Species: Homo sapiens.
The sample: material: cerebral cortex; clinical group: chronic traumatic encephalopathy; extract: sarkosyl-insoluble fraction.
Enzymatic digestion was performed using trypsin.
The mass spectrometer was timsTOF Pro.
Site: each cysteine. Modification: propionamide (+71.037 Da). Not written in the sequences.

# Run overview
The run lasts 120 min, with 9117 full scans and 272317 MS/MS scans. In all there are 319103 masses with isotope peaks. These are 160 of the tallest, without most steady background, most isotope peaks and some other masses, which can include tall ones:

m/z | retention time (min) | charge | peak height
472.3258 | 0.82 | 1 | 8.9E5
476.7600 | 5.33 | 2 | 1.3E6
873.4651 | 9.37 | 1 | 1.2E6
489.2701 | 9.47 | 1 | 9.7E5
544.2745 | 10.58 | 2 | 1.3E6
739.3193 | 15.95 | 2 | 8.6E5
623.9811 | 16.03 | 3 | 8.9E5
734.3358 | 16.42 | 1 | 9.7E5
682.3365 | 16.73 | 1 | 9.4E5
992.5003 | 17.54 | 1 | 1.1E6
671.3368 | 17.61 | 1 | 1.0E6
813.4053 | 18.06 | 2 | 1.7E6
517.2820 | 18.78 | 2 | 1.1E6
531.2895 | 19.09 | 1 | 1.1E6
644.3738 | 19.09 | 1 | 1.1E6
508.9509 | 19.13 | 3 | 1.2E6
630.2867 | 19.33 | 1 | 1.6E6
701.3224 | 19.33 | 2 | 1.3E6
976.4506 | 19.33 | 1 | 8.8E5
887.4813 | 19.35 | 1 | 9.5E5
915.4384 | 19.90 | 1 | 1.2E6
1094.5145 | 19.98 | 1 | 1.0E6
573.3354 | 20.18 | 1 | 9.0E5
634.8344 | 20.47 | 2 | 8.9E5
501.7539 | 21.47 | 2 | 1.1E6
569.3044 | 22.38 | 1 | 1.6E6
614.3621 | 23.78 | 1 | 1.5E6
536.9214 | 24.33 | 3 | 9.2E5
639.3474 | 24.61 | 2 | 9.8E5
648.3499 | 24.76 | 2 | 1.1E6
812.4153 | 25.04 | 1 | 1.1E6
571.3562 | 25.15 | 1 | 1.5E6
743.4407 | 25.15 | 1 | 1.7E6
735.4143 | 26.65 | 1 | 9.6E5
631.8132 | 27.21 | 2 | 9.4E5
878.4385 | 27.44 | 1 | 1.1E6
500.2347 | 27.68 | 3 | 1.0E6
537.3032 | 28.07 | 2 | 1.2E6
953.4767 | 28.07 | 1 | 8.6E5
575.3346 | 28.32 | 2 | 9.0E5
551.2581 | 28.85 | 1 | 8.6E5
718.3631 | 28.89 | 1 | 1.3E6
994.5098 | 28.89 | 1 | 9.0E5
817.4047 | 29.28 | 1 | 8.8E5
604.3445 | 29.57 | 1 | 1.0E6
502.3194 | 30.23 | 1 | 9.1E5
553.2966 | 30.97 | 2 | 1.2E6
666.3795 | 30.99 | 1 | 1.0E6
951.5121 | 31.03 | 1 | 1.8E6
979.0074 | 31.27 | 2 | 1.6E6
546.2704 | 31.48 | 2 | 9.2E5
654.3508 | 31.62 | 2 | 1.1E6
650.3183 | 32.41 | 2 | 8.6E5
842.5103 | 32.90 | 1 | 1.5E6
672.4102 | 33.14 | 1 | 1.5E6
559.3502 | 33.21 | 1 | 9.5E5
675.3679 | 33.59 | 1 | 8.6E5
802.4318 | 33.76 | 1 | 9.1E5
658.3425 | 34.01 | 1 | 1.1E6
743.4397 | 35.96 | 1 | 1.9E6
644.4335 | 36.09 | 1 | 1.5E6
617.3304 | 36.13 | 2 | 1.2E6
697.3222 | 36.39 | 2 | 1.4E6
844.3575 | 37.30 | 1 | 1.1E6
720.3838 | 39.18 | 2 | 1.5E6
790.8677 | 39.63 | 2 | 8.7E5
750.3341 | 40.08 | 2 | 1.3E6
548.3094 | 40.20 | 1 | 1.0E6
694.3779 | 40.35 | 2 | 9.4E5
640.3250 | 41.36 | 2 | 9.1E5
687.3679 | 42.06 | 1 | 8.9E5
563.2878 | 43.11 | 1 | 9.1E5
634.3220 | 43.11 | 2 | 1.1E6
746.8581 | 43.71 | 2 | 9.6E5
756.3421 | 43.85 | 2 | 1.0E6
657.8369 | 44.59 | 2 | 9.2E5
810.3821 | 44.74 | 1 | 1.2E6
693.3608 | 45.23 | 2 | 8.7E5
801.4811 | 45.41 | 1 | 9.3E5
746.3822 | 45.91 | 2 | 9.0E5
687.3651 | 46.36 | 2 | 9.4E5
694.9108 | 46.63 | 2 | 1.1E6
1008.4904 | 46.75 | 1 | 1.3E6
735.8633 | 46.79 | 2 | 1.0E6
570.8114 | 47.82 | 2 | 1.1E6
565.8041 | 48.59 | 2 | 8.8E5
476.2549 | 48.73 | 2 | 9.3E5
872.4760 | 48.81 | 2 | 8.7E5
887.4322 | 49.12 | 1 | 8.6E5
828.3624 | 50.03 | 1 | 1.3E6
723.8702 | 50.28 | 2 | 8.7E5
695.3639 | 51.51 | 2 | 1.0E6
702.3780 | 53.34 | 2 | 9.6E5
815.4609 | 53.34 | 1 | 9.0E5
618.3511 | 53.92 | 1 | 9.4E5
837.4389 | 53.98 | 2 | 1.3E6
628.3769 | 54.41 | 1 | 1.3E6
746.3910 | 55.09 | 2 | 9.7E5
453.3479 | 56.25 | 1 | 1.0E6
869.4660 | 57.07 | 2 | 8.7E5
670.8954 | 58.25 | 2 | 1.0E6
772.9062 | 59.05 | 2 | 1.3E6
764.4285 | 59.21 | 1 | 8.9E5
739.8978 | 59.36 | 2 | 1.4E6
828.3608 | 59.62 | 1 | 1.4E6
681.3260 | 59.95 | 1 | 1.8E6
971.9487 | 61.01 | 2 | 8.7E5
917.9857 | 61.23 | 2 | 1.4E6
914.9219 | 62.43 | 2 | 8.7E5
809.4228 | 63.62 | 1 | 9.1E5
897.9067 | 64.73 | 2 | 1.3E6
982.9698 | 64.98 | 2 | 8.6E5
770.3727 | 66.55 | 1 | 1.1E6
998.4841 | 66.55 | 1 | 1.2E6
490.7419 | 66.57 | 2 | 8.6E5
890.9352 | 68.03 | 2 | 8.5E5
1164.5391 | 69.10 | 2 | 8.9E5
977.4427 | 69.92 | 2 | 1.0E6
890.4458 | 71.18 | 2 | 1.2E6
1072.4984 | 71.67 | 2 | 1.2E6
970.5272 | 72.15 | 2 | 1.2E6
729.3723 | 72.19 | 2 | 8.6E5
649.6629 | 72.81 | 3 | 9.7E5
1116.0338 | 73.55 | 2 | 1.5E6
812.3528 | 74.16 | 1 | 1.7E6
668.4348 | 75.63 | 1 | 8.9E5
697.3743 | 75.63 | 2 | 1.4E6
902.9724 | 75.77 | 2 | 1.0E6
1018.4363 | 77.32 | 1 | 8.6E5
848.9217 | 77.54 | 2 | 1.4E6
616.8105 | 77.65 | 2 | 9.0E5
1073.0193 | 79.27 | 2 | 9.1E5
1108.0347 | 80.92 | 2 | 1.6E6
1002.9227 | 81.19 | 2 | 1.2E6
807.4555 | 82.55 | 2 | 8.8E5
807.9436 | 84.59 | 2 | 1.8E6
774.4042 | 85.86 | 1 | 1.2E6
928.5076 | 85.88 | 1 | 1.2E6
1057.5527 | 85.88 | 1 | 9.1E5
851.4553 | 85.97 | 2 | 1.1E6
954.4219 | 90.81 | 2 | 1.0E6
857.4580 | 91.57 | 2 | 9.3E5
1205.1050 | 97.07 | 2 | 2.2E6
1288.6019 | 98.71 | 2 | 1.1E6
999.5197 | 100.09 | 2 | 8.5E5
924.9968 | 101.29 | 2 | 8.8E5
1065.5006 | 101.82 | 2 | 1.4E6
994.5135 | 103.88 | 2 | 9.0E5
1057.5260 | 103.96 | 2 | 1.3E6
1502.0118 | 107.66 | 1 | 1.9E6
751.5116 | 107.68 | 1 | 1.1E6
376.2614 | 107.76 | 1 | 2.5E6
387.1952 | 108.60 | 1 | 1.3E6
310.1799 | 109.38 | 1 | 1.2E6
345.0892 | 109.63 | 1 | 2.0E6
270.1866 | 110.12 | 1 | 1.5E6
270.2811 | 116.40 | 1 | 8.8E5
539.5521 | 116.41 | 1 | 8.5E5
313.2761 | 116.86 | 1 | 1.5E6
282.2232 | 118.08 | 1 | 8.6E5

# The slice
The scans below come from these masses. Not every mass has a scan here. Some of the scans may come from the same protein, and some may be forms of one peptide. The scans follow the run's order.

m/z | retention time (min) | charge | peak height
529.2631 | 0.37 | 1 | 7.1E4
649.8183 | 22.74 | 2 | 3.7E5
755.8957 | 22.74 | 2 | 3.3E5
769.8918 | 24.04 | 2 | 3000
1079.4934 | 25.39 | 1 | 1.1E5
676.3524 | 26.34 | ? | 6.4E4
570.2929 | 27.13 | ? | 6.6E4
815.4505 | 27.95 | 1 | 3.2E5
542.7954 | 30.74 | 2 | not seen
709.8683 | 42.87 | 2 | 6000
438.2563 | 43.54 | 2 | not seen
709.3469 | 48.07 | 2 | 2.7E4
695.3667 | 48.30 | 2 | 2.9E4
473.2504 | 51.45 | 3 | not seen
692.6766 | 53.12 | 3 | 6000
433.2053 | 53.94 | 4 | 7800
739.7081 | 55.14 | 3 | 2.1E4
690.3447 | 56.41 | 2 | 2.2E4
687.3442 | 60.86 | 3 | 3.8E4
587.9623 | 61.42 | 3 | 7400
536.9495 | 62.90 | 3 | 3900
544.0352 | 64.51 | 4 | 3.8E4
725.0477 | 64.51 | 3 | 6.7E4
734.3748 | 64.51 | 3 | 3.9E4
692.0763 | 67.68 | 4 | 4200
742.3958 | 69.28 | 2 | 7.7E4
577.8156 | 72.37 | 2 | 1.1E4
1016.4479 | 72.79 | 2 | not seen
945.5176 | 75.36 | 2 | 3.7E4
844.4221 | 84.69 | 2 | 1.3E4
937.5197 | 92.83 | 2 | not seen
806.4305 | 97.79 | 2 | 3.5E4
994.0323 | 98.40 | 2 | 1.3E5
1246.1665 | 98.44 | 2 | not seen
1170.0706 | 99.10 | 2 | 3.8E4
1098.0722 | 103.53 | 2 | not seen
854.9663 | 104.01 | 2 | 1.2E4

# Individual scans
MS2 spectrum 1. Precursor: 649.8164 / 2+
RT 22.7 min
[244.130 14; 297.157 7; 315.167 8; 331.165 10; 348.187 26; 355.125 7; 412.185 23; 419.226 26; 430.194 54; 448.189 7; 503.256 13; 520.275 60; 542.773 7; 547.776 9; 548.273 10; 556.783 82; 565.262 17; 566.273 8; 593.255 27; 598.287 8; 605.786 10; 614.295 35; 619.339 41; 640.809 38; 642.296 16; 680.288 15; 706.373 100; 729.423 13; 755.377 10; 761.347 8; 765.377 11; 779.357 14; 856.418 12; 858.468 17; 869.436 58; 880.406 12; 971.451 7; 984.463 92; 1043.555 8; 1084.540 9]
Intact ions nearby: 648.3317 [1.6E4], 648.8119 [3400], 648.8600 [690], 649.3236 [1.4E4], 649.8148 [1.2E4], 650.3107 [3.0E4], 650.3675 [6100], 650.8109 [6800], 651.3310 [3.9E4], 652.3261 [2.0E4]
Possible identities:
1. ADKDYSVTANSK (99%)
Protein: L-lactate dehydrogenase B chain (LDHB, P07195)
Assigned peaks:
y7: 706.373
y9: 984.463
y10^2+: 556.783
y5: 520.275
y8: 869.436
b4: 430.194
y6: 619.339
parent-H2O^2+: 640.809
y11^2+: 614.295
b5: 593.255
y3: 348.187
y4: 419.226
b4-H2O: 412.185
a5: 565.262
b6: 680.288
DK internal: 244.130
b7: 779.357
b8: 880.406
y10-NH3^2+: 548.273
y3-NH3: 331.165
y11-NH3^2+: 605.786
y10-H2O^2+: 547.776
b7-H2O: 761.347
b3: 315.167
b3-H2O: 297.157

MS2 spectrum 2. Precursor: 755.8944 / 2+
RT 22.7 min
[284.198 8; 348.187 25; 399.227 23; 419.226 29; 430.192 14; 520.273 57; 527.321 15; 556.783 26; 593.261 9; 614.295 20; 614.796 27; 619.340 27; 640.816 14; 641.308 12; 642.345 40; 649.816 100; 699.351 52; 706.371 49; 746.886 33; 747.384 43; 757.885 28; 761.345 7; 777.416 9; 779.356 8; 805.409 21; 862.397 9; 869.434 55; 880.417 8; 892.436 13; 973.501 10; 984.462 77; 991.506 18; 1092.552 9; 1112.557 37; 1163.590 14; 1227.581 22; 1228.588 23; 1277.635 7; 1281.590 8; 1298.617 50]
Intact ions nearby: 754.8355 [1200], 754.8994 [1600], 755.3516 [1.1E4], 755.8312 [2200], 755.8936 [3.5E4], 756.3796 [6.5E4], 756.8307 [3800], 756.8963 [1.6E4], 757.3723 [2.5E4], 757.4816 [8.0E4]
Against scan 1, this peptide measures about 212.16 Da heavier. The two peak together, so the shorter may have broken off the longer in the ion source. Recurring here: scan 1's y4, y5, y6, y7, y8, y9, y10^2+ and y11^2+. Moved by the same mass: scan 1's b3 to 527.321 (b5 here), b4 to 642.345 (b6 here), b5 to 805.409 (b7 here), b6 to 892.436 (b8 here), b7 to 991.506 (b9 here).
Possible identities:
1. IVADKDYSVTANSK (99%)
Protein: L-lactate dehydrogenase B chain (LDHB, P07195)
Assigned peaks:
y12^2+: 649.816
y9: 984.462
y5: 520.273
y8: 869.434
y13^2+: 699.351
y12: 1298.617
y7: 706.371
parent-NH3^2+: 747.384
b6: 642.345
y10: 1112.557
parent-H2O^2+: 746.886
y4: 419.226
y6: 619.340
y11^2+ iso1: 614.796
y10^2+: 556.783
y3: 348.187
y11 iso1: 1228.588
b4: 399.227
y11: 1227.581
b7: 805.409
y11^2+: 614.295
b9: 991.506
b5: 527.321
ADKD internal: 430.192
y12-H2O^2+: 640.816
b11: 1163.590
b8: 892.436
y12-NH3^2+: 641.308
b9-H2O: 973.501
b10: 1092.552
a7: 777.416
y12-NH3: 1281.590
b3: 284.198
b12: 1277.635

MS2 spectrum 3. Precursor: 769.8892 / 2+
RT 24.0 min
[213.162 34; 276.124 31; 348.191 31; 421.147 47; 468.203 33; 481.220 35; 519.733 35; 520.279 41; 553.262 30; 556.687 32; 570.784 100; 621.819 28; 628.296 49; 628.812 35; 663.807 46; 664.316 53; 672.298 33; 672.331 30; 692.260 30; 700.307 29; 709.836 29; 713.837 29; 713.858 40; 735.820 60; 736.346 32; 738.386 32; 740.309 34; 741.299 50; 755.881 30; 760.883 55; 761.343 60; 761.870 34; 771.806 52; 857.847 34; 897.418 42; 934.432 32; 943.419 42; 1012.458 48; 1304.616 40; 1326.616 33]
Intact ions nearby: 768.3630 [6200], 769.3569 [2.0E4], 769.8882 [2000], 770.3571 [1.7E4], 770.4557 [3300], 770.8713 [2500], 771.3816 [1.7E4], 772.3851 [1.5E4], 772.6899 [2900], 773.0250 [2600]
Relative to scan 2, the neutral mass is about 27.99 Da heavier. Shared peaks include scan 2's y3 and y5. Shifted by that mass, divided by the ion's charge: that scan's y8 to 897.418, y9 to 1012.458, y10^2+ to 570.784, y11^2+ to 628.296, y12 to 1326.616.
Possible identities:
1. IVADKDYS[Formyl]VTANSK (80%)
Protein: L-lactate dehydrogenase B chain (LDHB, P07195), if the peptide is right
Assigned peaks:
y10^2+: 570.784
parent-H2O^2+: 760.883
y11^2+: 628.296
y9: 1012.458
y12^2+: 663.807
y8: 897.418
y5: 520.279
b2: 213.162
y12: 1326.616
y3: 348.191

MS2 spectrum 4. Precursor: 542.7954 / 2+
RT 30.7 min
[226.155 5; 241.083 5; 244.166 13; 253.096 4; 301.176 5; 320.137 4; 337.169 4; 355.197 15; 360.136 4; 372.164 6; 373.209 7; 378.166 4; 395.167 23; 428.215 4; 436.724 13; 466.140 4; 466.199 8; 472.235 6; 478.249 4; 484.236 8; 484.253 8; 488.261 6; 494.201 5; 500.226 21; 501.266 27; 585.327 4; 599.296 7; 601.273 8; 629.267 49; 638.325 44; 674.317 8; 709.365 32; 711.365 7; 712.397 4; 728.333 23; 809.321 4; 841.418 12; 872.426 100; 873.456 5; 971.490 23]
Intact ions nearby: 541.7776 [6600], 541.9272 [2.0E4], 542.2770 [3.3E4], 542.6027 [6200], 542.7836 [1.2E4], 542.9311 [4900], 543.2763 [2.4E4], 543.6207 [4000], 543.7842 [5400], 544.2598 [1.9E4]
Possible identities:
1. IVYAHQEPK (99%)
Protein: Ribosyldihydronicotinamide dehydrogenase [quinone] (NQO2, P16083)
Assigned peaks:
y7: 872.426
y5: 638.325
y6: 709.365
y4: 501.266
y8: 971.490
HQE internal: 395.167
YAHQ internal: 500.226
y3-H2O: 355.197
y2: 244.166
y7^2+: 436.724
b7: 841.418
y4-NH3: 484.236
y3: 373.209
YAH internal: 372.164
y2-H2O: 226.155

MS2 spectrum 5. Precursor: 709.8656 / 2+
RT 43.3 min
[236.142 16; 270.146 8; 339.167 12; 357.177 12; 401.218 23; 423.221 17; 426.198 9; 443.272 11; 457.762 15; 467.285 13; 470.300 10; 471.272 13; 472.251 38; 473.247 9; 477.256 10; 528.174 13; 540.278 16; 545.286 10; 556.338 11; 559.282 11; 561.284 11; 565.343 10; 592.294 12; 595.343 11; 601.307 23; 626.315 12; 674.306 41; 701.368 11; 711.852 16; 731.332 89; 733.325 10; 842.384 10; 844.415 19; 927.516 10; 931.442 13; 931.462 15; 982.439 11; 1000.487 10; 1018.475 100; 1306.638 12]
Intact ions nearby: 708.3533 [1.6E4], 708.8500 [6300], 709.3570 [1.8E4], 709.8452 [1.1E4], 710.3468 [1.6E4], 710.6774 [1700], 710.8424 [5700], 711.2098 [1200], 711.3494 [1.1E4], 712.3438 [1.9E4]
Possible identities:
1. LSSLSSLGDSAPER (99%)
Protein: Rho guanine nucleotide exchange factor 11 (ARHGEF11, O15085)
Assigned peaks:
y10: 1018.475
y7: 731.332
y6: 674.306
y4: 472.251
y3: 401.218
y8: 844.415
y9: 931.442
y5: 559.282
b11-H2O: 1000.487
b3-H2O: 270.146

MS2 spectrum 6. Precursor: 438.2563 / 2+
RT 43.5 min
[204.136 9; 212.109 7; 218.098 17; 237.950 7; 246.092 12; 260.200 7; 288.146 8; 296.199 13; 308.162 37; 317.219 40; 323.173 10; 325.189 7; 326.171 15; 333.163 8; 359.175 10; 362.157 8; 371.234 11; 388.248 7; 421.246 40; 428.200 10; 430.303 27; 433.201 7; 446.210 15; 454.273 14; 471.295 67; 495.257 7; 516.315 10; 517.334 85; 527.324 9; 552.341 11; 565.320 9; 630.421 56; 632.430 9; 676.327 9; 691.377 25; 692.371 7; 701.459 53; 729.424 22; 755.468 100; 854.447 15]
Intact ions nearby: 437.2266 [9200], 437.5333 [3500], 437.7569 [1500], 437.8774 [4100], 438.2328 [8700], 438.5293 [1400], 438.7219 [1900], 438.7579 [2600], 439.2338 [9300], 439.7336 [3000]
Possible identities:
1. CAISILGK (99%)
Protein: L-lactate dehydrogenase B chain (LDHB, P07195)
Assigned peaks:
y5: 517.334
y6: 630.421
y7: 701.459
y3: 317.219
y4: 430.303
a2: 218.098
b4: 446.210
b2: 246.092
b3: 359.175
b4-H2O: 428.200
y2: 204.136

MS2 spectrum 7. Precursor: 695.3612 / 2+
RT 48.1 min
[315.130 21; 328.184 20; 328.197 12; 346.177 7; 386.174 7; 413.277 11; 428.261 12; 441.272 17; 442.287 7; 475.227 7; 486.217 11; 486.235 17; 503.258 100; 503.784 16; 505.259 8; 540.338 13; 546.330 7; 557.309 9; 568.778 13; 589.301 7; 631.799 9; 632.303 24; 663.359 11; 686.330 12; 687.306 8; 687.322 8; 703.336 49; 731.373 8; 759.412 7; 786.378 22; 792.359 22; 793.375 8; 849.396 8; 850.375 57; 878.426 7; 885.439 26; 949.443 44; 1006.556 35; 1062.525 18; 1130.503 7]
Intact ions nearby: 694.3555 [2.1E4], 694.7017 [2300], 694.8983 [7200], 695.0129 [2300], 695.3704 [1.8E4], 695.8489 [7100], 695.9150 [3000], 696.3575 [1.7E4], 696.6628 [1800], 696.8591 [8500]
Possible identities:
1. VDILVM[Oxidation]AEPSSGR (99%)
Protein: Membrane-associated phosphatidylinositol transfer protein 3 (PITPNM3, Q9BZ71)
Assigned peaks:
y5: 503.258
y8: 850.375
y7: 703.336
y9: 949.443
y9-CH4SO: 885.439
y6: 632.303
y8-CH4SO: 786.378
b3: 328.184
y10: 1062.525
y5-NH3: 486.235
b4: 441.272
b5: 540.338
parent-CH4SO^2+: 663.359
a4: 413.277
y9^2+: 475.227

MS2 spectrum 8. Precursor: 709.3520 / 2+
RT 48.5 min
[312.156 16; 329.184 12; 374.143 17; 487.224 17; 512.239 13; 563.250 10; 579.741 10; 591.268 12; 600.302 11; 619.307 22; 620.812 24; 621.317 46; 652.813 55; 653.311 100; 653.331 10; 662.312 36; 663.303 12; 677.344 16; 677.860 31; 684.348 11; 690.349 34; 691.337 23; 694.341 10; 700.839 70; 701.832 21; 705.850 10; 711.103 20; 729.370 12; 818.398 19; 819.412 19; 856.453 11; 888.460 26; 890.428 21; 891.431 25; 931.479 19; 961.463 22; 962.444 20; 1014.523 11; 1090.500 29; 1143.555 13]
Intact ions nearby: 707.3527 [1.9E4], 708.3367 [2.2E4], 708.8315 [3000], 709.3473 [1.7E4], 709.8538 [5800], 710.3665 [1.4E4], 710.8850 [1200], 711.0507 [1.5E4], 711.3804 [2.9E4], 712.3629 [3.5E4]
Possible identities:
1. IPEM[Oxidation]LQAEIDSR (75%)
Protein: Rho guanine nucleotide exchange factor 11 (ARHGEF11, O15085), if the peptide is right
Assigned peaks:
parent-NH3^2+: 700.839
y11^2+: 652.813
y6: 690.349
y11-CH4SO^2+: 620.812
y5: 619.307
y8: 931.479
y7: 818.398
b4: 487.224
y9-CH4SO: 1014.523
b5: 600.302

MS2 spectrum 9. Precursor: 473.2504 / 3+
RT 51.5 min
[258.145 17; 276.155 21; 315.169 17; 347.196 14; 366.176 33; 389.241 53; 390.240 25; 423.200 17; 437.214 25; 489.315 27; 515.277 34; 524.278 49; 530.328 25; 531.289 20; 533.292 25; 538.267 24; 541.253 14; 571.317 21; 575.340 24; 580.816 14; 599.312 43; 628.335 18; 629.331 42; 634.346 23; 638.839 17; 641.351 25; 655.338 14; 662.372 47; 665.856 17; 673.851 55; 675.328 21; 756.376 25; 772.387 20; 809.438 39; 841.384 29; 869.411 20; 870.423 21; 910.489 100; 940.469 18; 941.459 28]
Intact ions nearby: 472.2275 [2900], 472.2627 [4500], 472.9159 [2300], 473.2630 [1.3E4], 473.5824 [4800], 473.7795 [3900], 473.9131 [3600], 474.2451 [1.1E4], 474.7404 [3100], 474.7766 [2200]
Possible identities:
1. AADIHTFSSVLEK (99%)
Protein: Membrane-associated phosphatidylinositol transfer protein 3 (PITPNM3, Q9BZ71)
Assigned peaks:
y8: 910.489
y12^2+: 673.851
y3: 389.241
y9^2+: 524.278
y6: 662.372
y11-H2O^2+: 629.331
y7: 809.438
y9-H2O^2+: 515.277
DIH internal: 366.176
ADIH internal: 437.214
y5: 575.340
y2: 276.155
y2-H2O: 258.145
y10^2+: 580.816

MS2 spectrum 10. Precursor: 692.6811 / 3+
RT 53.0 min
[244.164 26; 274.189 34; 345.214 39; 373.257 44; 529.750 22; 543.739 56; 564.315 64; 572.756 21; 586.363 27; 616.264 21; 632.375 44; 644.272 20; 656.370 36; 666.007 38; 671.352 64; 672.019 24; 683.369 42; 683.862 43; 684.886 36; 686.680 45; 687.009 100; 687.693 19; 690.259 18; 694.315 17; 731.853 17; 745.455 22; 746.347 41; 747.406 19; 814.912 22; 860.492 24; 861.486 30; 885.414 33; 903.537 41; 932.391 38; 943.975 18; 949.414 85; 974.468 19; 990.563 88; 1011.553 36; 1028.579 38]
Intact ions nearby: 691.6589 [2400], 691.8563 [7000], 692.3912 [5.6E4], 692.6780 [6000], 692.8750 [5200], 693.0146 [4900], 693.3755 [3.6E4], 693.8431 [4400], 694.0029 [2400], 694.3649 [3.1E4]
Possible identities:
1. KGEM[Oxidation]MDLQHGSLFLQTPK (50%)
2. KGEMM[Oxidation]DLQHGSLFLQTPK (40%)
Too few site-determining ions to place the modification firmly.
Protein: L-lactate dehydrogenase B chain (LDHB, P07195)
Assigned peaks (first sequence):
parent-NH3^3+: 687.009
y9: 990.563
b8: 949.414
parent-CH4SO^3+: 671.352
y10^2+: 564.315
b9^2+: 543.739
parent-H2O^3+: 686.680
y3: 345.214
b8-NH3: 932.391
y12^2+: 684.886
b8-CH4SO: 885.414
y2: 244.164
b6-CH4SO: 644.272
y17^2+: 974.468
b6-H2O: 690.259

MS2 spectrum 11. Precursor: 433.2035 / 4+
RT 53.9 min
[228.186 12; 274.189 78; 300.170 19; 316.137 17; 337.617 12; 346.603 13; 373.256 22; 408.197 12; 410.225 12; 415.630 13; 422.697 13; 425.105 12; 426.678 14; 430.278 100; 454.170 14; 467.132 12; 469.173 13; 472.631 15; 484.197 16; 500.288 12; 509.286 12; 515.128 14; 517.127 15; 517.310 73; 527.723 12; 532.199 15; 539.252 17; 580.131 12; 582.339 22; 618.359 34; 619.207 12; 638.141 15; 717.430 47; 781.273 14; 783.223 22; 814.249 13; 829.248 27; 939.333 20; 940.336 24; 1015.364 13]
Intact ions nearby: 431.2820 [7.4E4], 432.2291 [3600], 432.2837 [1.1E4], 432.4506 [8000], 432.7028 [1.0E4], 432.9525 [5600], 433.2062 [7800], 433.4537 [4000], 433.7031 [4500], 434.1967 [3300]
Possible identities:
1. CPDGYTM[Oxidation]ITSGSVGVR (55%)
Protein: Stabilin-2 (STAB2, Q8WWQ8), if the peptide is right
Assigned peaks:
y4: 430.278
y2: 274.189
y5: 517.310
GYTM[Oxidation] internal: 469.173
y5-NH3: 500.288

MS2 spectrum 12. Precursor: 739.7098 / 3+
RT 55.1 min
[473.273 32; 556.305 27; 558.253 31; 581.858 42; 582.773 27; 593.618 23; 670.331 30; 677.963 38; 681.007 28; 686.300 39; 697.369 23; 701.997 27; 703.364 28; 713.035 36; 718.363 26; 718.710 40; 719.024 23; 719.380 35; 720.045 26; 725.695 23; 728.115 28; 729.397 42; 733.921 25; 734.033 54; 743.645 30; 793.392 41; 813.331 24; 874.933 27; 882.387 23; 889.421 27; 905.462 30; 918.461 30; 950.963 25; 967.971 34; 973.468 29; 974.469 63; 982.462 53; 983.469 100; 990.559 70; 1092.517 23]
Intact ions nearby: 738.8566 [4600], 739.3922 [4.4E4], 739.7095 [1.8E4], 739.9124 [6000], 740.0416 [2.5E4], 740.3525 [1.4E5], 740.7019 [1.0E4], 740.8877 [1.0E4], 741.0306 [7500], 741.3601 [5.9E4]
Possible identities:
1. [Formyl]-LKGEMM[Oxidation]DLQHGSLFLQTPK (20%)
2. [Formyl]-LKGEM[Oxidation]MDLQHGSLFLQTPK (15%)
Too few site-determining ions to place the modification firmly.
Protein: L-lactate dehydrogenase B chain (LDHB, P07195), if the peptide is right
Assigned peaks (first sequence):
y9: 990.559
y17^2+: 974.469
parent-NH3^3+: 734.033
b12^2+: 686.300
y4: 473.273

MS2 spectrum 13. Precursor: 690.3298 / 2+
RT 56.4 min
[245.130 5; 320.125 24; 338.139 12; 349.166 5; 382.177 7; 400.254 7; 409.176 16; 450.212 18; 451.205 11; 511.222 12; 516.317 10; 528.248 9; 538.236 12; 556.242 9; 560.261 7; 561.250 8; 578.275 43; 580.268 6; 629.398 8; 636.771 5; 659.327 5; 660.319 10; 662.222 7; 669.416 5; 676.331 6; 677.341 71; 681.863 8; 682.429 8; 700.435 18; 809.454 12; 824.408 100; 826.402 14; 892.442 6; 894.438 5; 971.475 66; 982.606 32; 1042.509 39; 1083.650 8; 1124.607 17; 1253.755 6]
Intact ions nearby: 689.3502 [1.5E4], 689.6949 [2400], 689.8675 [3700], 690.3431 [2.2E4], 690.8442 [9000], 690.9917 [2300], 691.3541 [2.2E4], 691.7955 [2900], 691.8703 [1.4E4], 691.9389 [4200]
Possible identities:
1. SSYAFFVQTCR (99%)
Protein: High mobility group protein B1 (HMGB1, P09429) (or a close relative)
Assigned peaks:
y6: 824.408
y5: 677.341
y7: 971.475
y4: 578.275
y8: 1042.509
b3-H2O: 320.125
y3: 450.212
b4: 409.176
b3: 338.139
b5-H2O: 538.236
y5-NH3: 660.319
a5: 528.248
b5: 556.242
y4-NH3: 561.250
y4-H2O: 560.261
YAF internal: 382.177
y2: 349.166
y5-H2O: 659.327

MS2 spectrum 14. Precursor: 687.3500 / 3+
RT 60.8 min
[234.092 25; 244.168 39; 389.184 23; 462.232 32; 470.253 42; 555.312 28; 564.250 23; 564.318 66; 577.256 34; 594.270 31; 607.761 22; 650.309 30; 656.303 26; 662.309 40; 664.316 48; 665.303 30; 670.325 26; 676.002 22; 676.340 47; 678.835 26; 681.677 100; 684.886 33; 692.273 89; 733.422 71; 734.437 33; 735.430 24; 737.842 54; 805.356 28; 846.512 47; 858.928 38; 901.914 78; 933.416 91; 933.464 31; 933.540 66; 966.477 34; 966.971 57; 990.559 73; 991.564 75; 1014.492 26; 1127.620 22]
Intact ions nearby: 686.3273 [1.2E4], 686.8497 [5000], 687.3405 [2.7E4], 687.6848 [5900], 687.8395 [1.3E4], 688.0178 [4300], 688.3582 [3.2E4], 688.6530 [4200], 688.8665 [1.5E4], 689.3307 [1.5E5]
Possible identities:
1. KGEMMDLQHGSLFLQTPK (99%)
Protein: L-lactate dehydrogenase B chain (LDHB, P07195)
Assigned peaks:
parent-NH3^3+: 681.677
b8: 933.416
b6: 692.273
y9 iso1: 991.564
y9: 990.559
y6: 733.422
y10^2+: 564.318
y8: 933.540
y17^2+ iso1: 966.971
b13^2+: 737.842
b12^2+: 664.316
y7: 846.512
y2: 244.168
y17^2+: 966.477
b5: 577.256
y12^2+: 684.886
y10-H2O^2+: 555.312
b7: 805.356
b10^2+: 564.250
b11^2+: 607.761
y10: 1127.620

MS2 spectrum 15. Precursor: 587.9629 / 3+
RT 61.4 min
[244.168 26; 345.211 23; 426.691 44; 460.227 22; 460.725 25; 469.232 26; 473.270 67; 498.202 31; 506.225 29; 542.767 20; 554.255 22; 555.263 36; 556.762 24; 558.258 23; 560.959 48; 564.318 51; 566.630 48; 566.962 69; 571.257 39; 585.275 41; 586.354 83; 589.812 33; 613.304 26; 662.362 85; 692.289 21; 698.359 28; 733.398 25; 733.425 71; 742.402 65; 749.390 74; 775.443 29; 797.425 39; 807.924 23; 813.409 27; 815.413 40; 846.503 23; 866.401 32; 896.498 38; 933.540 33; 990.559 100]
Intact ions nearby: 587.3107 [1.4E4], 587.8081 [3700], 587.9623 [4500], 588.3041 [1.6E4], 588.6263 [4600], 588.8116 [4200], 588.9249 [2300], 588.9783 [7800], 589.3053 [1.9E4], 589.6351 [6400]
Against scan 14, this peptide measures about 298.16 Da lighter. The peaks in common include that scan's y2, y6, y7, y8, y9 and y10^2+.
Possible identities:
1. M[Oxidation]MDLQHGSLFLQTPK (70%)
2. MM[Oxidation]DLQHGSLFLQTPK (25%)
Too few site-determining ions to place the modification firmly.
Protein: L-lactate dehydrogenase B chain (LDHB, P07195)
Assigned peaks (first sequence):
y9: 990.559
y5: 586.354
y6: 733.425
parent-CH4SO^3+ iso1: 566.962
y4: 473.270
y13^2+: 742.402
y10^2+: 564.318
parent-CH4SO^3+: 566.630
b5-CH4SO: 571.257
y8: 933.540
b9-H2O^2+: 506.225
y2: 244.168
y13-H2O^2+: 733.398
y7: 846.503
y14^2+: 807.924
y3: 345.211

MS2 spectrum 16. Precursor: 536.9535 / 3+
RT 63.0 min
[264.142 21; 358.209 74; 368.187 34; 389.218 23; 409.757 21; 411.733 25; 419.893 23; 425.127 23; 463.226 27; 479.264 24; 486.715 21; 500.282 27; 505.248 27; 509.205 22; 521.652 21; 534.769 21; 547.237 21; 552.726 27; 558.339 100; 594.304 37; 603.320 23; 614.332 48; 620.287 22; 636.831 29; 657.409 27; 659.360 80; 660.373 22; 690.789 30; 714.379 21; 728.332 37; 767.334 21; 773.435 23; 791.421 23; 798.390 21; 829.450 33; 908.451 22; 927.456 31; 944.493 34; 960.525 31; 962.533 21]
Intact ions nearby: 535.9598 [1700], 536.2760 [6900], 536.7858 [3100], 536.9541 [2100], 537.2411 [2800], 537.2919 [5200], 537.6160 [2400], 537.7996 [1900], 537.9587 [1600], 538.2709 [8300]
Possible identities:
1. YQLFLDSLRDPNK (65%)
Protein: KIF-binding protein (KIFBP, Q96EK5), if the peptide is right
Assigned peaks:
y11^2+: 659.360
y3: 358.209
y10-NH3^2+: 594.304
y8: 944.493
y7: 829.450
y8-NH3: 927.456
QLF internal: 389.218
y12-H2O^2+: 714.379

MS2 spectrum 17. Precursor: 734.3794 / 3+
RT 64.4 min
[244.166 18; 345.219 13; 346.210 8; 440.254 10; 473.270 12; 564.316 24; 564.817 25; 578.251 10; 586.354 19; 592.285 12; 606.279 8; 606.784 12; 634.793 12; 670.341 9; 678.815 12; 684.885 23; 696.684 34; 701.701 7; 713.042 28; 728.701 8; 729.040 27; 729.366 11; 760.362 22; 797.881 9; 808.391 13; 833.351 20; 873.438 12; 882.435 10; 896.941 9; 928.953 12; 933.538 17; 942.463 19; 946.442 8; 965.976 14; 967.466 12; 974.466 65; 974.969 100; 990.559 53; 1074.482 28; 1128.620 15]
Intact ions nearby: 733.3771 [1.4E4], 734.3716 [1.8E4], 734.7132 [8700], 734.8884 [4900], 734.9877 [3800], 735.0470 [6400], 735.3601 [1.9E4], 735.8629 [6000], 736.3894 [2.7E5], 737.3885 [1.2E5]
Relative to scan 14, the neutral mass is about 141.09 Da heavier. The peaks in common include scan 14's y2, y8, y9, y10^2+ and y12^2+. Moved by the same mass, divided by the ion's charge: that scan's b6 to 833.351 (b7 here), b7 to 946.442 (b8 here), b8 to 1074.482 (b9 here), b10^2+ to 634.793 (b11^2+ here), b13^2+ to 808.391 (b14^2+ here).
Possible identities:
1. [Formyl]-LKGEMMDLQHGSLFLQTPK (75%)
Protein: L-lactate dehydrogenase B chain (LDHB, P07195), if the peptide is right
Assigned peaks:
y9: 990.559
b9: 1074.482
y10^2+ iso1: 564.817
y10^2+: 564.316
y12^2+: 684.885
b7: 833.351
y5: 586.354
y2: 244.166
y8: 933.538
b14^2+: 808.391
y3: 345.219
y15^2+: 873.438
b16^2+: 928.953
y4: 473.270
b10^2+ iso1: 606.784
b11^2+: 634.793
b10^2+: 606.279
parent-NH3^3+: 728.701
b8: 946.442

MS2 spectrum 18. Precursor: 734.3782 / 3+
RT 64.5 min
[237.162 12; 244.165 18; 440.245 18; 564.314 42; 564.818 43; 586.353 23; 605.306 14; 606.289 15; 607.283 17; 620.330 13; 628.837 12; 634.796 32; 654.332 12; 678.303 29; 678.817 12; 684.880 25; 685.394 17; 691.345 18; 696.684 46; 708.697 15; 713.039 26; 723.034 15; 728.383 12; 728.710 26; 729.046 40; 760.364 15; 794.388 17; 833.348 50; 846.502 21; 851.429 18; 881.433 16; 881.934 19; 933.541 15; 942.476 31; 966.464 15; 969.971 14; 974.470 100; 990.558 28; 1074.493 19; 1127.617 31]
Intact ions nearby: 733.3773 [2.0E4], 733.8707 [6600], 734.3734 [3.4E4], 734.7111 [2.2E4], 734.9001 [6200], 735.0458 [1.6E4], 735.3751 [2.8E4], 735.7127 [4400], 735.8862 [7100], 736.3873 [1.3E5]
Possible identities:
1. [Formyl]-LKGEMMDLQHGSLFLQTPK (40%)
Protein: L-lactate dehydrogenase B chain (LDHB, P07195), if the peptide is right
Assigned peaks:
b7: 833.348
y10^2+ iso1: 564.818
y10^2+: 564.314
parent-NH3^3+ iso1: 729.046
b11^2+: 634.796
y10: 1127.617
b12^2+: 678.303
y9: 990.558
parent-NH3^3+: 728.710
y12^2+: 684.880
y5: 586.353
y7: 846.502
b9: 1074.493
y2: 244.165
y17^2+: 966.464
b10^2+: 606.289
y8: 933.541
parent-H2O^3+: 728.383

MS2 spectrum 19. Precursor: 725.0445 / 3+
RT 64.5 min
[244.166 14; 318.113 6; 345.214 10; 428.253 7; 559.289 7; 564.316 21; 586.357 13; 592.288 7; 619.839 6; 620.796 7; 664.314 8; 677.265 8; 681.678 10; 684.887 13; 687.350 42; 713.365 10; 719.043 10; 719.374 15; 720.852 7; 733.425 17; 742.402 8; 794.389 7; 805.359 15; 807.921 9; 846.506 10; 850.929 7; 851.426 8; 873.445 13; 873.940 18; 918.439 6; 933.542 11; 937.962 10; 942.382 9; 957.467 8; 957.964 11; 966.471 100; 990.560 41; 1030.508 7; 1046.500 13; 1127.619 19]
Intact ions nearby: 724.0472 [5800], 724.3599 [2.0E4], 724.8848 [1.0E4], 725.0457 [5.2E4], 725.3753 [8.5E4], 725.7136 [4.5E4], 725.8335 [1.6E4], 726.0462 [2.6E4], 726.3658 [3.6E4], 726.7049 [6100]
Relative to scan 14, the neutral mass is about 113.08 Da heavier. Shared peaks include scan 14's y6, y7, y8, y9, y10, y10^2+, y12^2+ and y17^2+. Moved by the same mass, divided by the ion's charge: that scan's b6 to 805.359 (b7 here), b7 to 918.439 (b8 here), b8 to 1046.500 (b9 here), b10^2+ to 620.796 (b11^2+ here), b11^2+ to 664.314 (b12^2+ here).
Possible identities:
1. LKGEMMDLQHGSLFLQTPK (99%)
Protein: L-lactate dehydrogenase B chain (LDHB, P07195)
Assigned peaks:
y17^2+: 966.471
y18^3+: 687.350
y9: 990.560
y10^2+: 564.316
y10: 1127.619
y15^2+ iso1: 873.940
y6: 733.425
parent-NH3^3+: 719.374
b7: 805.359
y2: 244.166
y15^2+: 873.445
y12^2+: 684.887
b9: 1046.500
y5: 586.357
y8: 933.542
y17-NH3^2+: 957.964
parent-H2O^3+: 719.043
y7: 846.506
y3: 345.214
y16^2+: 937.962
y14^2+: 807.921
b12^2+: 664.314
b15^2+ iso1: 851.426
y17-H2O^2+: 957.467
y13^2+: 742.402
b5: 559.289
b10^2+: 592.288
b11^2+: 620.796
b15^2+: 850.929
b4: 428.253
b13^2+: 720.852
b14^2+: 794.389
GEM internal: 318.113
b8: 918.439

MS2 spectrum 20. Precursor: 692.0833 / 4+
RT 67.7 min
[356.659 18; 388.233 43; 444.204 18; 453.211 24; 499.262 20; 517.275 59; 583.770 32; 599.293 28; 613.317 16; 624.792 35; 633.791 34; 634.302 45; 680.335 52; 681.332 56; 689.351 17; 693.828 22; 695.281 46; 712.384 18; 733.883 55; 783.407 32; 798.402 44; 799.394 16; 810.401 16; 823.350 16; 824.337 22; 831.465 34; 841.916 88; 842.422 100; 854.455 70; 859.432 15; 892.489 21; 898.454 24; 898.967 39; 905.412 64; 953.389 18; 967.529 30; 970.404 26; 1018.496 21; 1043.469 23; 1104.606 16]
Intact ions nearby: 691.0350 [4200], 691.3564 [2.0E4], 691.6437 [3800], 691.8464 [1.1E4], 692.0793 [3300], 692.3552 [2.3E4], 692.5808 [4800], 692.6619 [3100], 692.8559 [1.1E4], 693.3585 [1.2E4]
Possible identities:
1. YQTQCQFLSEGYAAHLAALEASHR (99%)
Protein: Membrane-associated phosphatidylinositol transfer protein 3 (PITPNM3, Q9BZ71)
Assigned peaks:
y16^2+ iso1: 842.422
y16^2+: 841.916
y8: 854.455
y14^2+: 733.883
b5: 695.281
y15^2+: 798.402
y7: 783.407
y9: 967.529
y5: 599.293
b7: 970.404
y17^2+: 898.454
y6: 712.384
b7-NH3: 953.389
y10: 1104.606
b6: 823.350

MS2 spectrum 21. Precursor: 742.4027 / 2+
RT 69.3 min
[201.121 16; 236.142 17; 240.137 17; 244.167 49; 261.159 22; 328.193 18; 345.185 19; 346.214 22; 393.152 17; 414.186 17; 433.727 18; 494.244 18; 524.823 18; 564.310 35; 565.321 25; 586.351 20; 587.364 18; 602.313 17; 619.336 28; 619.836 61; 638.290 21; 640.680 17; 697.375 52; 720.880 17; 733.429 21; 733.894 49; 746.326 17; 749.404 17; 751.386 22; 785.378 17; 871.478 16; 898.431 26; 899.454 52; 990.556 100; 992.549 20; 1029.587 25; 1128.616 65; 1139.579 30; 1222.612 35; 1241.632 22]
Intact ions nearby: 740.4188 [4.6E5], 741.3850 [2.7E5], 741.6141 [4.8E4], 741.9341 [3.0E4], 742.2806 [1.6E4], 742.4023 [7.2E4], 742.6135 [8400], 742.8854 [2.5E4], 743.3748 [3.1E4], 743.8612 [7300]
Relative to scan 14, the neutral mass is about 576.24 Da lighter. Shared peaks include that scan's y2, y6, y9 and y10^2+.
Possible identities:
1. DLQHGSLFLQTPK (99%)
Protein: L-lactate dehydrogenase B chain (LDHB, P07195)
Assigned peaks:
y9: 990.556
y11-NH3^2+: 619.836
parent-NH3^2+: 733.894
y2: 244.167
b11-H2O: 1222.612
y10^2+: 564.310
b10: 1139.579
y11-H2O^2+: 619.336
b8: 898.431
b7: 751.386
LF internal: 261.159
y6: 733.429
b6: 638.290
y5: 586.351
y3-NH3: 328.193
b4: 494.244
a2: 201.121

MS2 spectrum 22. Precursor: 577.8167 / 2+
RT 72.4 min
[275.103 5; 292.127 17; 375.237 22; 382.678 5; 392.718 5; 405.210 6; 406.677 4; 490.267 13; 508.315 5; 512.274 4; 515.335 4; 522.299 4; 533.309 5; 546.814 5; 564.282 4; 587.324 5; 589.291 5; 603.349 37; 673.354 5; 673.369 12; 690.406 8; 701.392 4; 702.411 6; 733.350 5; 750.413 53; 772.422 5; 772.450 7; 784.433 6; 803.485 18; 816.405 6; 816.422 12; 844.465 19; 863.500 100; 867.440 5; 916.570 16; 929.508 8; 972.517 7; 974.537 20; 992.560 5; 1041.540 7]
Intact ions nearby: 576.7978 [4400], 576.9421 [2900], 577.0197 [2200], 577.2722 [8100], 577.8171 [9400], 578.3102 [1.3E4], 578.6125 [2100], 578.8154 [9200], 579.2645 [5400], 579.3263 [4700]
Possible identities:
1. YQLFLDSLR (99%)
Protein: KIF-binding protein (KIFBP, Q96EK5)
Assigned peaks:
y7: 863.500
y6: 750.413
y5: 603.349
y3: 375.237
y8-NH3: 974.537
b2: 292.127
y4: 490.267
b3: 405.210
b7: 867.440
b2-NH3: 275.103

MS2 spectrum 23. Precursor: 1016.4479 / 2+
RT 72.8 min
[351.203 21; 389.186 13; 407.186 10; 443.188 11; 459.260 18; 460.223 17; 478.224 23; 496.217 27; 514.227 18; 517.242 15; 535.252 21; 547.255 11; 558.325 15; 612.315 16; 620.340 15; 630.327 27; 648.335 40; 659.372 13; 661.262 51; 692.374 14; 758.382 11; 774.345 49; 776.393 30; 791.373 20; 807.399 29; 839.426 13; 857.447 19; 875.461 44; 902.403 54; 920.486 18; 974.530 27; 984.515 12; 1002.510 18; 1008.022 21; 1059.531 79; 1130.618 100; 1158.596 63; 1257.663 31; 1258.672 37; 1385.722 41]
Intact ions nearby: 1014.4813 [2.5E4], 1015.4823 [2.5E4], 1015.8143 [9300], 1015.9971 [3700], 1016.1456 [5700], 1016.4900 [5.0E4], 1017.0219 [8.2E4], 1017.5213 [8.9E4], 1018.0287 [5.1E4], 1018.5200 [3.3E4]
Possible identities:
1. NVLSDSVESSDDEFFDAR (60%)
Protein: Membrane-associated phosphatidylinositol transfer protein 3 (PITPNM3, Q9BZ71), if the peptide is right
Assigned peaks: -

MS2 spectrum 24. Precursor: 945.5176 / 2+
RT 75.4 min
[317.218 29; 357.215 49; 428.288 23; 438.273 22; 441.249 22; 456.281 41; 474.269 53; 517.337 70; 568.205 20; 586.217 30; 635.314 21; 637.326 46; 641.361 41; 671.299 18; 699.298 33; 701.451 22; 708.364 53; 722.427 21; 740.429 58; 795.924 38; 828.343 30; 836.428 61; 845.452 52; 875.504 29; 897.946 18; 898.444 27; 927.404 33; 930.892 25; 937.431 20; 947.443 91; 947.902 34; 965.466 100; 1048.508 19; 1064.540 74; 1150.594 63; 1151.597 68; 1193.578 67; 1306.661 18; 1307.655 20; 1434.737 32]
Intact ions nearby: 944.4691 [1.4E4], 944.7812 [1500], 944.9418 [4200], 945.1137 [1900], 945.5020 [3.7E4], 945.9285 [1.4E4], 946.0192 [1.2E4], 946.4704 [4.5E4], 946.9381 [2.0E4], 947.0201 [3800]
Against scan 6, this peptide measures about 1014.52 Da heavier. The peaks in common include that scan's y3, y5 and y7.
Possible identities:
1. TVVGVGQVGM[Oxidation]ACAISILGK (99%)
Protein: L-lactate dehydrogenase B chain (LDHB, P07195)
Assigned peaks:
y5: 517.337
y11 iso1: 1151.597
y11: 1150.594
b8: 740.429
y17^2+: 845.452
b4: 357.215
b5: 456.281
b7: 641.361
y16^2+: 795.924
y14: 1434.737
y8: 875.504
y3: 317.218
a5: 428.288
b5-H2O: 438.273
y7: 701.451
b8-H2O: 722.427

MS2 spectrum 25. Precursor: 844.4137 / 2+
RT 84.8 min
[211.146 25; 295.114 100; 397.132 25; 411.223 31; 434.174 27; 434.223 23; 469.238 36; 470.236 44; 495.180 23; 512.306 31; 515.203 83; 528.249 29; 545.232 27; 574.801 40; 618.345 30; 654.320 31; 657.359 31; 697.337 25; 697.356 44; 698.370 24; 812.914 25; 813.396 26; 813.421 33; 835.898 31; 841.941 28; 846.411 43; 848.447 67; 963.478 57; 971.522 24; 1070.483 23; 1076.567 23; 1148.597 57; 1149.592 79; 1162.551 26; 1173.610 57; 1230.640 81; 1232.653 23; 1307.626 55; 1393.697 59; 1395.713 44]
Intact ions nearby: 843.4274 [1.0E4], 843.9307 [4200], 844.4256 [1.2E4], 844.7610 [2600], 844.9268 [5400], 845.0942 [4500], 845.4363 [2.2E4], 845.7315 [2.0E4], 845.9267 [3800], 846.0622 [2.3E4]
Possible identities:
1. FM[Oxidation]YGPLDMVALTGEK (99%)
Protein: Membrane-associated phosphatidylinositol transfer protein 3 (PITPNM3, Q9BZ71)
Assigned peaks:
b2: 295.114
b4: 515.203
y12: 1230.640
y8: 848.447
y13: 1393.697
y11: 1173.610
y9: 963.478
y13^2+: 697.356
parent-NH3^2+: 835.898
y6: 618.345
PL internal: 211.146
y4: 434.223
b9: 1070.483
y10: 1076.567

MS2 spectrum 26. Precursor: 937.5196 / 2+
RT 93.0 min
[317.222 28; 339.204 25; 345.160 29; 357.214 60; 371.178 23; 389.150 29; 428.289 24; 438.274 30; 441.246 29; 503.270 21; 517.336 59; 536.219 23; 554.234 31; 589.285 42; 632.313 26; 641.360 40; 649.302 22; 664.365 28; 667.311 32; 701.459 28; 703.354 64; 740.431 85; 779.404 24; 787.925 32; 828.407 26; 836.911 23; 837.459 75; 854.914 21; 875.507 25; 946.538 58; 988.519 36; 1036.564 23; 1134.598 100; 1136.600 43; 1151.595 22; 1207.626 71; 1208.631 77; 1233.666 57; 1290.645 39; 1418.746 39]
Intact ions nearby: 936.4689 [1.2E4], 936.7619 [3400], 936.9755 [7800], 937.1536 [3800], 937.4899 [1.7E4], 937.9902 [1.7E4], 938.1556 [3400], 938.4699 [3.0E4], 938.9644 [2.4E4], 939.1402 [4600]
Compared with scan 24, this peptide measures about 16.00 Da lighter. Shared peaks include that scan's b4, b7, b8, y3, y5, y7 and y8. Moved by the same mass, divided by the ion's charge: scan 24's y11 to 1134.598, y14 to 1418.746, y16^2+ to 787.925, y17^2+ to 837.459.
Possible identities:
1. TVVGVGQVGMACAISILGK (99%)
Protein: L-lactate dehydrogenase B chain (LDHB, P07195)
Assigned peaks:
y11: 1134.598
b8: 740.431
y17^2+: 837.459
b4: 357.214
y5: 517.336
y9: 946.538
y12: 1233.666
b7: 641.360
y14: 1418.746
y16^2+: 787.925
b5-H2O: 438.274
y3: 317.222
y7: 701.459
b4-H2O: 339.204
y8: 875.507
y16-NH3^2+: 779.404

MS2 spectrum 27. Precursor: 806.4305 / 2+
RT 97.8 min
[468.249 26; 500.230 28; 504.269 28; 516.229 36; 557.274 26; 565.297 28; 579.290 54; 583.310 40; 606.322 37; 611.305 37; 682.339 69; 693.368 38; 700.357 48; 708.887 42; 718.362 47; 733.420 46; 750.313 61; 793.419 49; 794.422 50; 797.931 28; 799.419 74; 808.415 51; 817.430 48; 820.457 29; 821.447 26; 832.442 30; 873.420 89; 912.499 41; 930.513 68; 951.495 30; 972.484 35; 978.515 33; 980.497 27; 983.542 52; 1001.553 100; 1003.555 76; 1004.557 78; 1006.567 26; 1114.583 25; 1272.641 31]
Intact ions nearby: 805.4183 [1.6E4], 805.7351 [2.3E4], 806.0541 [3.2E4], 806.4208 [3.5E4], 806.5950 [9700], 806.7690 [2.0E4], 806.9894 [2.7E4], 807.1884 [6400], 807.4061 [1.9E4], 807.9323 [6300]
Possible identities: no confident match

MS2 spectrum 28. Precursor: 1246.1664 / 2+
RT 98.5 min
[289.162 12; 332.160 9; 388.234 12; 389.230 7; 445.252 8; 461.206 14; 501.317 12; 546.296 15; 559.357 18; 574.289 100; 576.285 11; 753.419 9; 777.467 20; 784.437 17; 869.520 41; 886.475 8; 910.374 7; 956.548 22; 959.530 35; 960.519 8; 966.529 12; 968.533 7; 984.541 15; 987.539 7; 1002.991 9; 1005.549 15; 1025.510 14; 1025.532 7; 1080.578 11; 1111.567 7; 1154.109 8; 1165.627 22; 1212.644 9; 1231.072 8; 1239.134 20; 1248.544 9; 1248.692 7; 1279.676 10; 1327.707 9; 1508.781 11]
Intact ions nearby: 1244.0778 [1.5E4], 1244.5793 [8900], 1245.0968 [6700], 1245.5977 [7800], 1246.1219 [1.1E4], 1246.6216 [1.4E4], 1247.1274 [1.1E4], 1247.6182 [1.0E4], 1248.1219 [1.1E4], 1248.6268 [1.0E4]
Possible identities:
1. IAM[Oxidation]LEPLTVDLNPQYYLLVNR (99%)
Protein: KIF-binding protein (KIFBP, Q96EK5)
Assigned peaks:
b5: 574.289
y16^2+: 959.530
y9: 1165.627
a9: 956.548
y6: 777.467
b7: 784.437
b9: 984.541
a5: 546.296
AM[Oxidation]LE internal: 461.206
b9-H2O: 966.529
y2: 289.162
y3: 388.234
y4: 501.317
y18^2+: 1080.578
y10: 1279.676
b11: 1212.644
b3: 332.160
y19^2+: 1154.109
b4: 445.252

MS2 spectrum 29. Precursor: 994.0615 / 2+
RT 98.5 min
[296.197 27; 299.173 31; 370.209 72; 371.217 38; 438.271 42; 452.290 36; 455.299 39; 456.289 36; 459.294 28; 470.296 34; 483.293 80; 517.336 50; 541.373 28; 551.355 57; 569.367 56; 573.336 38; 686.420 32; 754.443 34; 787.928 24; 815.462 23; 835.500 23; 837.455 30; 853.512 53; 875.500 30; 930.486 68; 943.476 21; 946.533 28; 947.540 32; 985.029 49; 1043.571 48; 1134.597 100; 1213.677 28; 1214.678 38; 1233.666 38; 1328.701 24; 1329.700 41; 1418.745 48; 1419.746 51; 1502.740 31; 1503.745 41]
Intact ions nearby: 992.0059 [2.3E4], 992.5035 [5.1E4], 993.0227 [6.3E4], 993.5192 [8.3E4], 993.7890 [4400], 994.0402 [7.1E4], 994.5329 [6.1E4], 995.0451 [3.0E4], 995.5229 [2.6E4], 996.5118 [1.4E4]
Compared with scan 26, the neutral mass is about 113.08 Da heavier. Recurring here: that scan's y5, y8, y9, y11, y12, y14, y16^2+ and y17^2+. Shifted by that mass: that scan's b4 to 470.296 (b5 here), b7 to 754.443 (b8 here), b8 to 853.512 (b9 here).
Possible identities:
1. ITVVGVGQVGMACAISILGK (90%)
Protein: L-lactate dehydrogenase B chain (LDHB, P07195)
Assigned peaks:
y11: 1134.597
b6-H2O: 551.355
b6: 569.367
b9: 853.512
y14 iso1: 1419.746
y5: 517.336
y14: 1418.745
y12: 1233.666
b5-H2O: 452.290
b8: 754.443
b5: 470.296
y9 iso1: 947.540
y8: 875.500
y17^2+: 837.455
y9: 946.533
a6: 541.373
b3-H2O: 296.197
y16^2+: 787.928
b9-H2O: 835.500
Apparently also in the isolation window: ALNALCDGLIDELNQALK, charge 2, m/z 993.01; its peaks: b3 299.173, b4 370.209, y4 459.294, b5 483.293, y5 573.336, y6 686.420, y7 815.462, y8 930.486, y9 1043.571, y11 1213.677, y12 1328.701, y13 1502.740

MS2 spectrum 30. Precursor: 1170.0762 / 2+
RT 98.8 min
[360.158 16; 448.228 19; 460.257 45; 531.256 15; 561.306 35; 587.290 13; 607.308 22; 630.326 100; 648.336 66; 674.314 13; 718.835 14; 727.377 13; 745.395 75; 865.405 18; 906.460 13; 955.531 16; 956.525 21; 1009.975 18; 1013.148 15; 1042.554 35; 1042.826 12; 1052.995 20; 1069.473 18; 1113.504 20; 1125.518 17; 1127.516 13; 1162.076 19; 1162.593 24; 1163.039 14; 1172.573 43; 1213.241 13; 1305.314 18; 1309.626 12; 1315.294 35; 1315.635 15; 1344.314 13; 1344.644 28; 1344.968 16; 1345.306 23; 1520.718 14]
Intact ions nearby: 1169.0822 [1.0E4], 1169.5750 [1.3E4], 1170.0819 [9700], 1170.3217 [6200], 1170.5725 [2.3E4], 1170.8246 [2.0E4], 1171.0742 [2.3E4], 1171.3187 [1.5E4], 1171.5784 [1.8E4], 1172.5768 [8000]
Possible identities: no reliable match

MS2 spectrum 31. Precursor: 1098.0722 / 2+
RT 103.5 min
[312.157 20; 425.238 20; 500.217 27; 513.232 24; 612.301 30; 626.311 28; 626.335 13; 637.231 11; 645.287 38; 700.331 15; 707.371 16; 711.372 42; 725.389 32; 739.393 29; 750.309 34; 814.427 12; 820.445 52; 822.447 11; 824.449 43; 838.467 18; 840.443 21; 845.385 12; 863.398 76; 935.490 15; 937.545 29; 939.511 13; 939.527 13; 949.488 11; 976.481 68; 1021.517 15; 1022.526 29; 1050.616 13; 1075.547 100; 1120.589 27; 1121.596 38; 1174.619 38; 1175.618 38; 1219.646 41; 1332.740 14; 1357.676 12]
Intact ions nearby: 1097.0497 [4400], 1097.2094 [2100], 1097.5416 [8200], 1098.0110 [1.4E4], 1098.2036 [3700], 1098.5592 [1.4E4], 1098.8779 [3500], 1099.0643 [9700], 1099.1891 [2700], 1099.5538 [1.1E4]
Possible identities:
1. YSPDCIIIVVSNPVDILTY (90%)
Protein: L-lactate dehydrogenase B chain (LDHB, P07195)
Assigned peaks:
b9: 1075.547
b7: 863.398
b8: 976.481
y7: 820.445
y11: 1219.646
b10 iso1: 1175.618
y10 iso1: 1121.596
b10: 1174.619
b6: 750.309
y10: 1120.589
PDCI internal: 500.217
PVD internal: 312.157
PVDI internal: 425.238
y9: 1021.517
y12: 1332.740
b12-H2O: 1357.676
b7-H2O: 845.385
b5: 637.231

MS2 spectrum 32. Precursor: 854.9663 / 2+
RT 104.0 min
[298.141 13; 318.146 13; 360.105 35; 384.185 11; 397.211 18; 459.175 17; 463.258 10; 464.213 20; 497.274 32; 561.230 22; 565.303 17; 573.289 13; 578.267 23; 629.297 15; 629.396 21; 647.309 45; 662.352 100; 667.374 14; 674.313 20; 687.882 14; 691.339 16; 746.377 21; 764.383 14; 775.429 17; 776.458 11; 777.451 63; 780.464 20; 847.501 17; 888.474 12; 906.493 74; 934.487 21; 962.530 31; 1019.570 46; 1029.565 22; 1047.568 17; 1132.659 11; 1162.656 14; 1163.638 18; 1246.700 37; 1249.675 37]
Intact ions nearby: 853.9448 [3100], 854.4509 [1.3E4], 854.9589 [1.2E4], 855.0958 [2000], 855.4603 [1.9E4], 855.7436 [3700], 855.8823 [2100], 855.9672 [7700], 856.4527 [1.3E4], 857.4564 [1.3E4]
Possible identities:
1. DISVYSVLGLPASQIF (90%)
Protein: Membrane-associated phosphatidylinositol transfer protein 3 (PITPNM3, Q9BZ71)
Assigned peaks:
y6: 662.352
a9: 906.493
b6-H2O: 647.309
PASQI internal: 497.274
b10-H2O: 1029.565
b7-H2O: 746.377
b9: 934.487
b4-H2O: 397.211
y5: 565.303
y7: 775.429
b10: 1047.568
b7: 764.383
b3-H2O: 298.141
PASQ internal: 384.185
ISVY internal: 463.258

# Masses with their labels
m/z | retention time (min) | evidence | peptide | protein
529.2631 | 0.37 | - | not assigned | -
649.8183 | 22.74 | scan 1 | ADKDYSVTANSK | LDHB
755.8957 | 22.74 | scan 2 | IVADKDYSVTANSK | LDHB
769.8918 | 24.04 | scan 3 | IVADKDYS[Formyl]VTANSK (uncertain) | LDHB, if the peptide is right
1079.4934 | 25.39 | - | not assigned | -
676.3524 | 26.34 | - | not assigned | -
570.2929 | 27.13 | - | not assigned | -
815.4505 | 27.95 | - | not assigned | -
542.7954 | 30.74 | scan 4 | IVYAHQEPK | NQO2
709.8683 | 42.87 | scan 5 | LSSLSSLGDSAPER | ARHGEF11
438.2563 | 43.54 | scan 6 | CAISILGK | LDHB
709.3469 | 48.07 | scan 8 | IPEM[Oxidation]LQAEIDSR (uncertain) | ARHGEF11, if the peptide is right
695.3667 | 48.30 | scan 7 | VDILVM[Oxidation]AEPSSGR | PITPNM3
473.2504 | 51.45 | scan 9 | AADIHTFSSVLEK | PITPNM3
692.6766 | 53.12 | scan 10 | KGEM[Oxidation]MDLQHGSLFLQTPK (site uncertain) | LDHB
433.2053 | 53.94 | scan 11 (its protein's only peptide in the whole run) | CPDGYTM[Oxidation]ITSGSVGVR (uncertain) | STAB2, if the peptide is right (rests on one peptide)
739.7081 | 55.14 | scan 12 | [Formyl]-LKGEMM[Oxidation]DLQHGSLFLQTPK (only a guess) | LDHB, if the peptide is right
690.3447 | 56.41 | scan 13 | SSYAFFVQTCR | HMGB1 (or a close relative)
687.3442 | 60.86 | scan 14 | KGEMMDLQHGSLFLQTPK | LDHB
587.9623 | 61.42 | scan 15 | M[Oxidation]MDLQHGSLFLQTPK (site uncertain) | LDHB
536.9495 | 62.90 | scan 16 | YQLFLDSLRDPNK (uncertain) | KIFBP, if the peptide is right
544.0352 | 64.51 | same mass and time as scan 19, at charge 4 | LKGEMMDLQHGSLFLQTPK | LDHB
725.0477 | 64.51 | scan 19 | LKGEMMDLQHGSLFLQTPK | LDHB
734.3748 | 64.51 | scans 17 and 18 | [Formyl]-LKGEMMDLQHGSLFLQTPK (uncertain) | LDHB, if the peptide is right
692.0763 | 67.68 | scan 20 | YQTQCQFLSEGYAAHLAALEASHR | PITPNM3
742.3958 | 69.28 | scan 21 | DLQHGSLFLQTPK | LDHB
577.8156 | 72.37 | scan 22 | YQLFLDSLR | KIFBP
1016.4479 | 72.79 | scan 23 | NVLSDSVESSDDEFFDAR (uncertain) | PITPNM3, if the peptide is right
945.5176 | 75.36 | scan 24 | TVVGVGQVGM[Oxidation]ACAISILGK | LDHB
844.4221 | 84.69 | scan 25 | FM[Oxidation]YGPLDMVALTGEK | PITPNM3
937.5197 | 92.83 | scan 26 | TVVGVGQVGMACAISILGK | LDHB
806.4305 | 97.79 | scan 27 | not assigned | -
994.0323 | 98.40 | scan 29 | ITVVGVGQVGMACAISILGK | LDHB
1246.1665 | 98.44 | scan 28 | IAM[Oxidation]LEPLTVDLNPQYYLLVNR | KIFBP
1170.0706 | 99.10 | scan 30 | not assigned | -
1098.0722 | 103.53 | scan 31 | YSPDCIIIVVSNPVDILTY | LDHB
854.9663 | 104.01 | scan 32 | DISVYSVLGLPASQIF | PITPNM3

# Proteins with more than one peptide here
- Scans 1, 2, 6, 10, 14, 15, 19, 21, 24, 26, 29 and 31: 10 peptides of L-lactate dehydrogenase B chain (LDHB, P07195). These scans cover residues 24-43, 59-91 and 128-146 of its 334 residues. Scans 3, 12, 17 and 18 may belong here too.
- Scans 7, 9, 20, 25 and 32: 5 peptides of Membrane-associated phosphatidylinositol transfer protein 3 (PITPNM3, Q9BZ71). These scans cover residues 151-163, 655-682, 844-859 and 868-891 of its 974 residues. Scan 23 may belong here too.
- Scans 22 and 28: 2 peptides of KIF-binding protein (KIFBP, Q96EK5). These scans cover residues 451-471 and 517-525 of its 621 residues. Scan 16 may belong here too.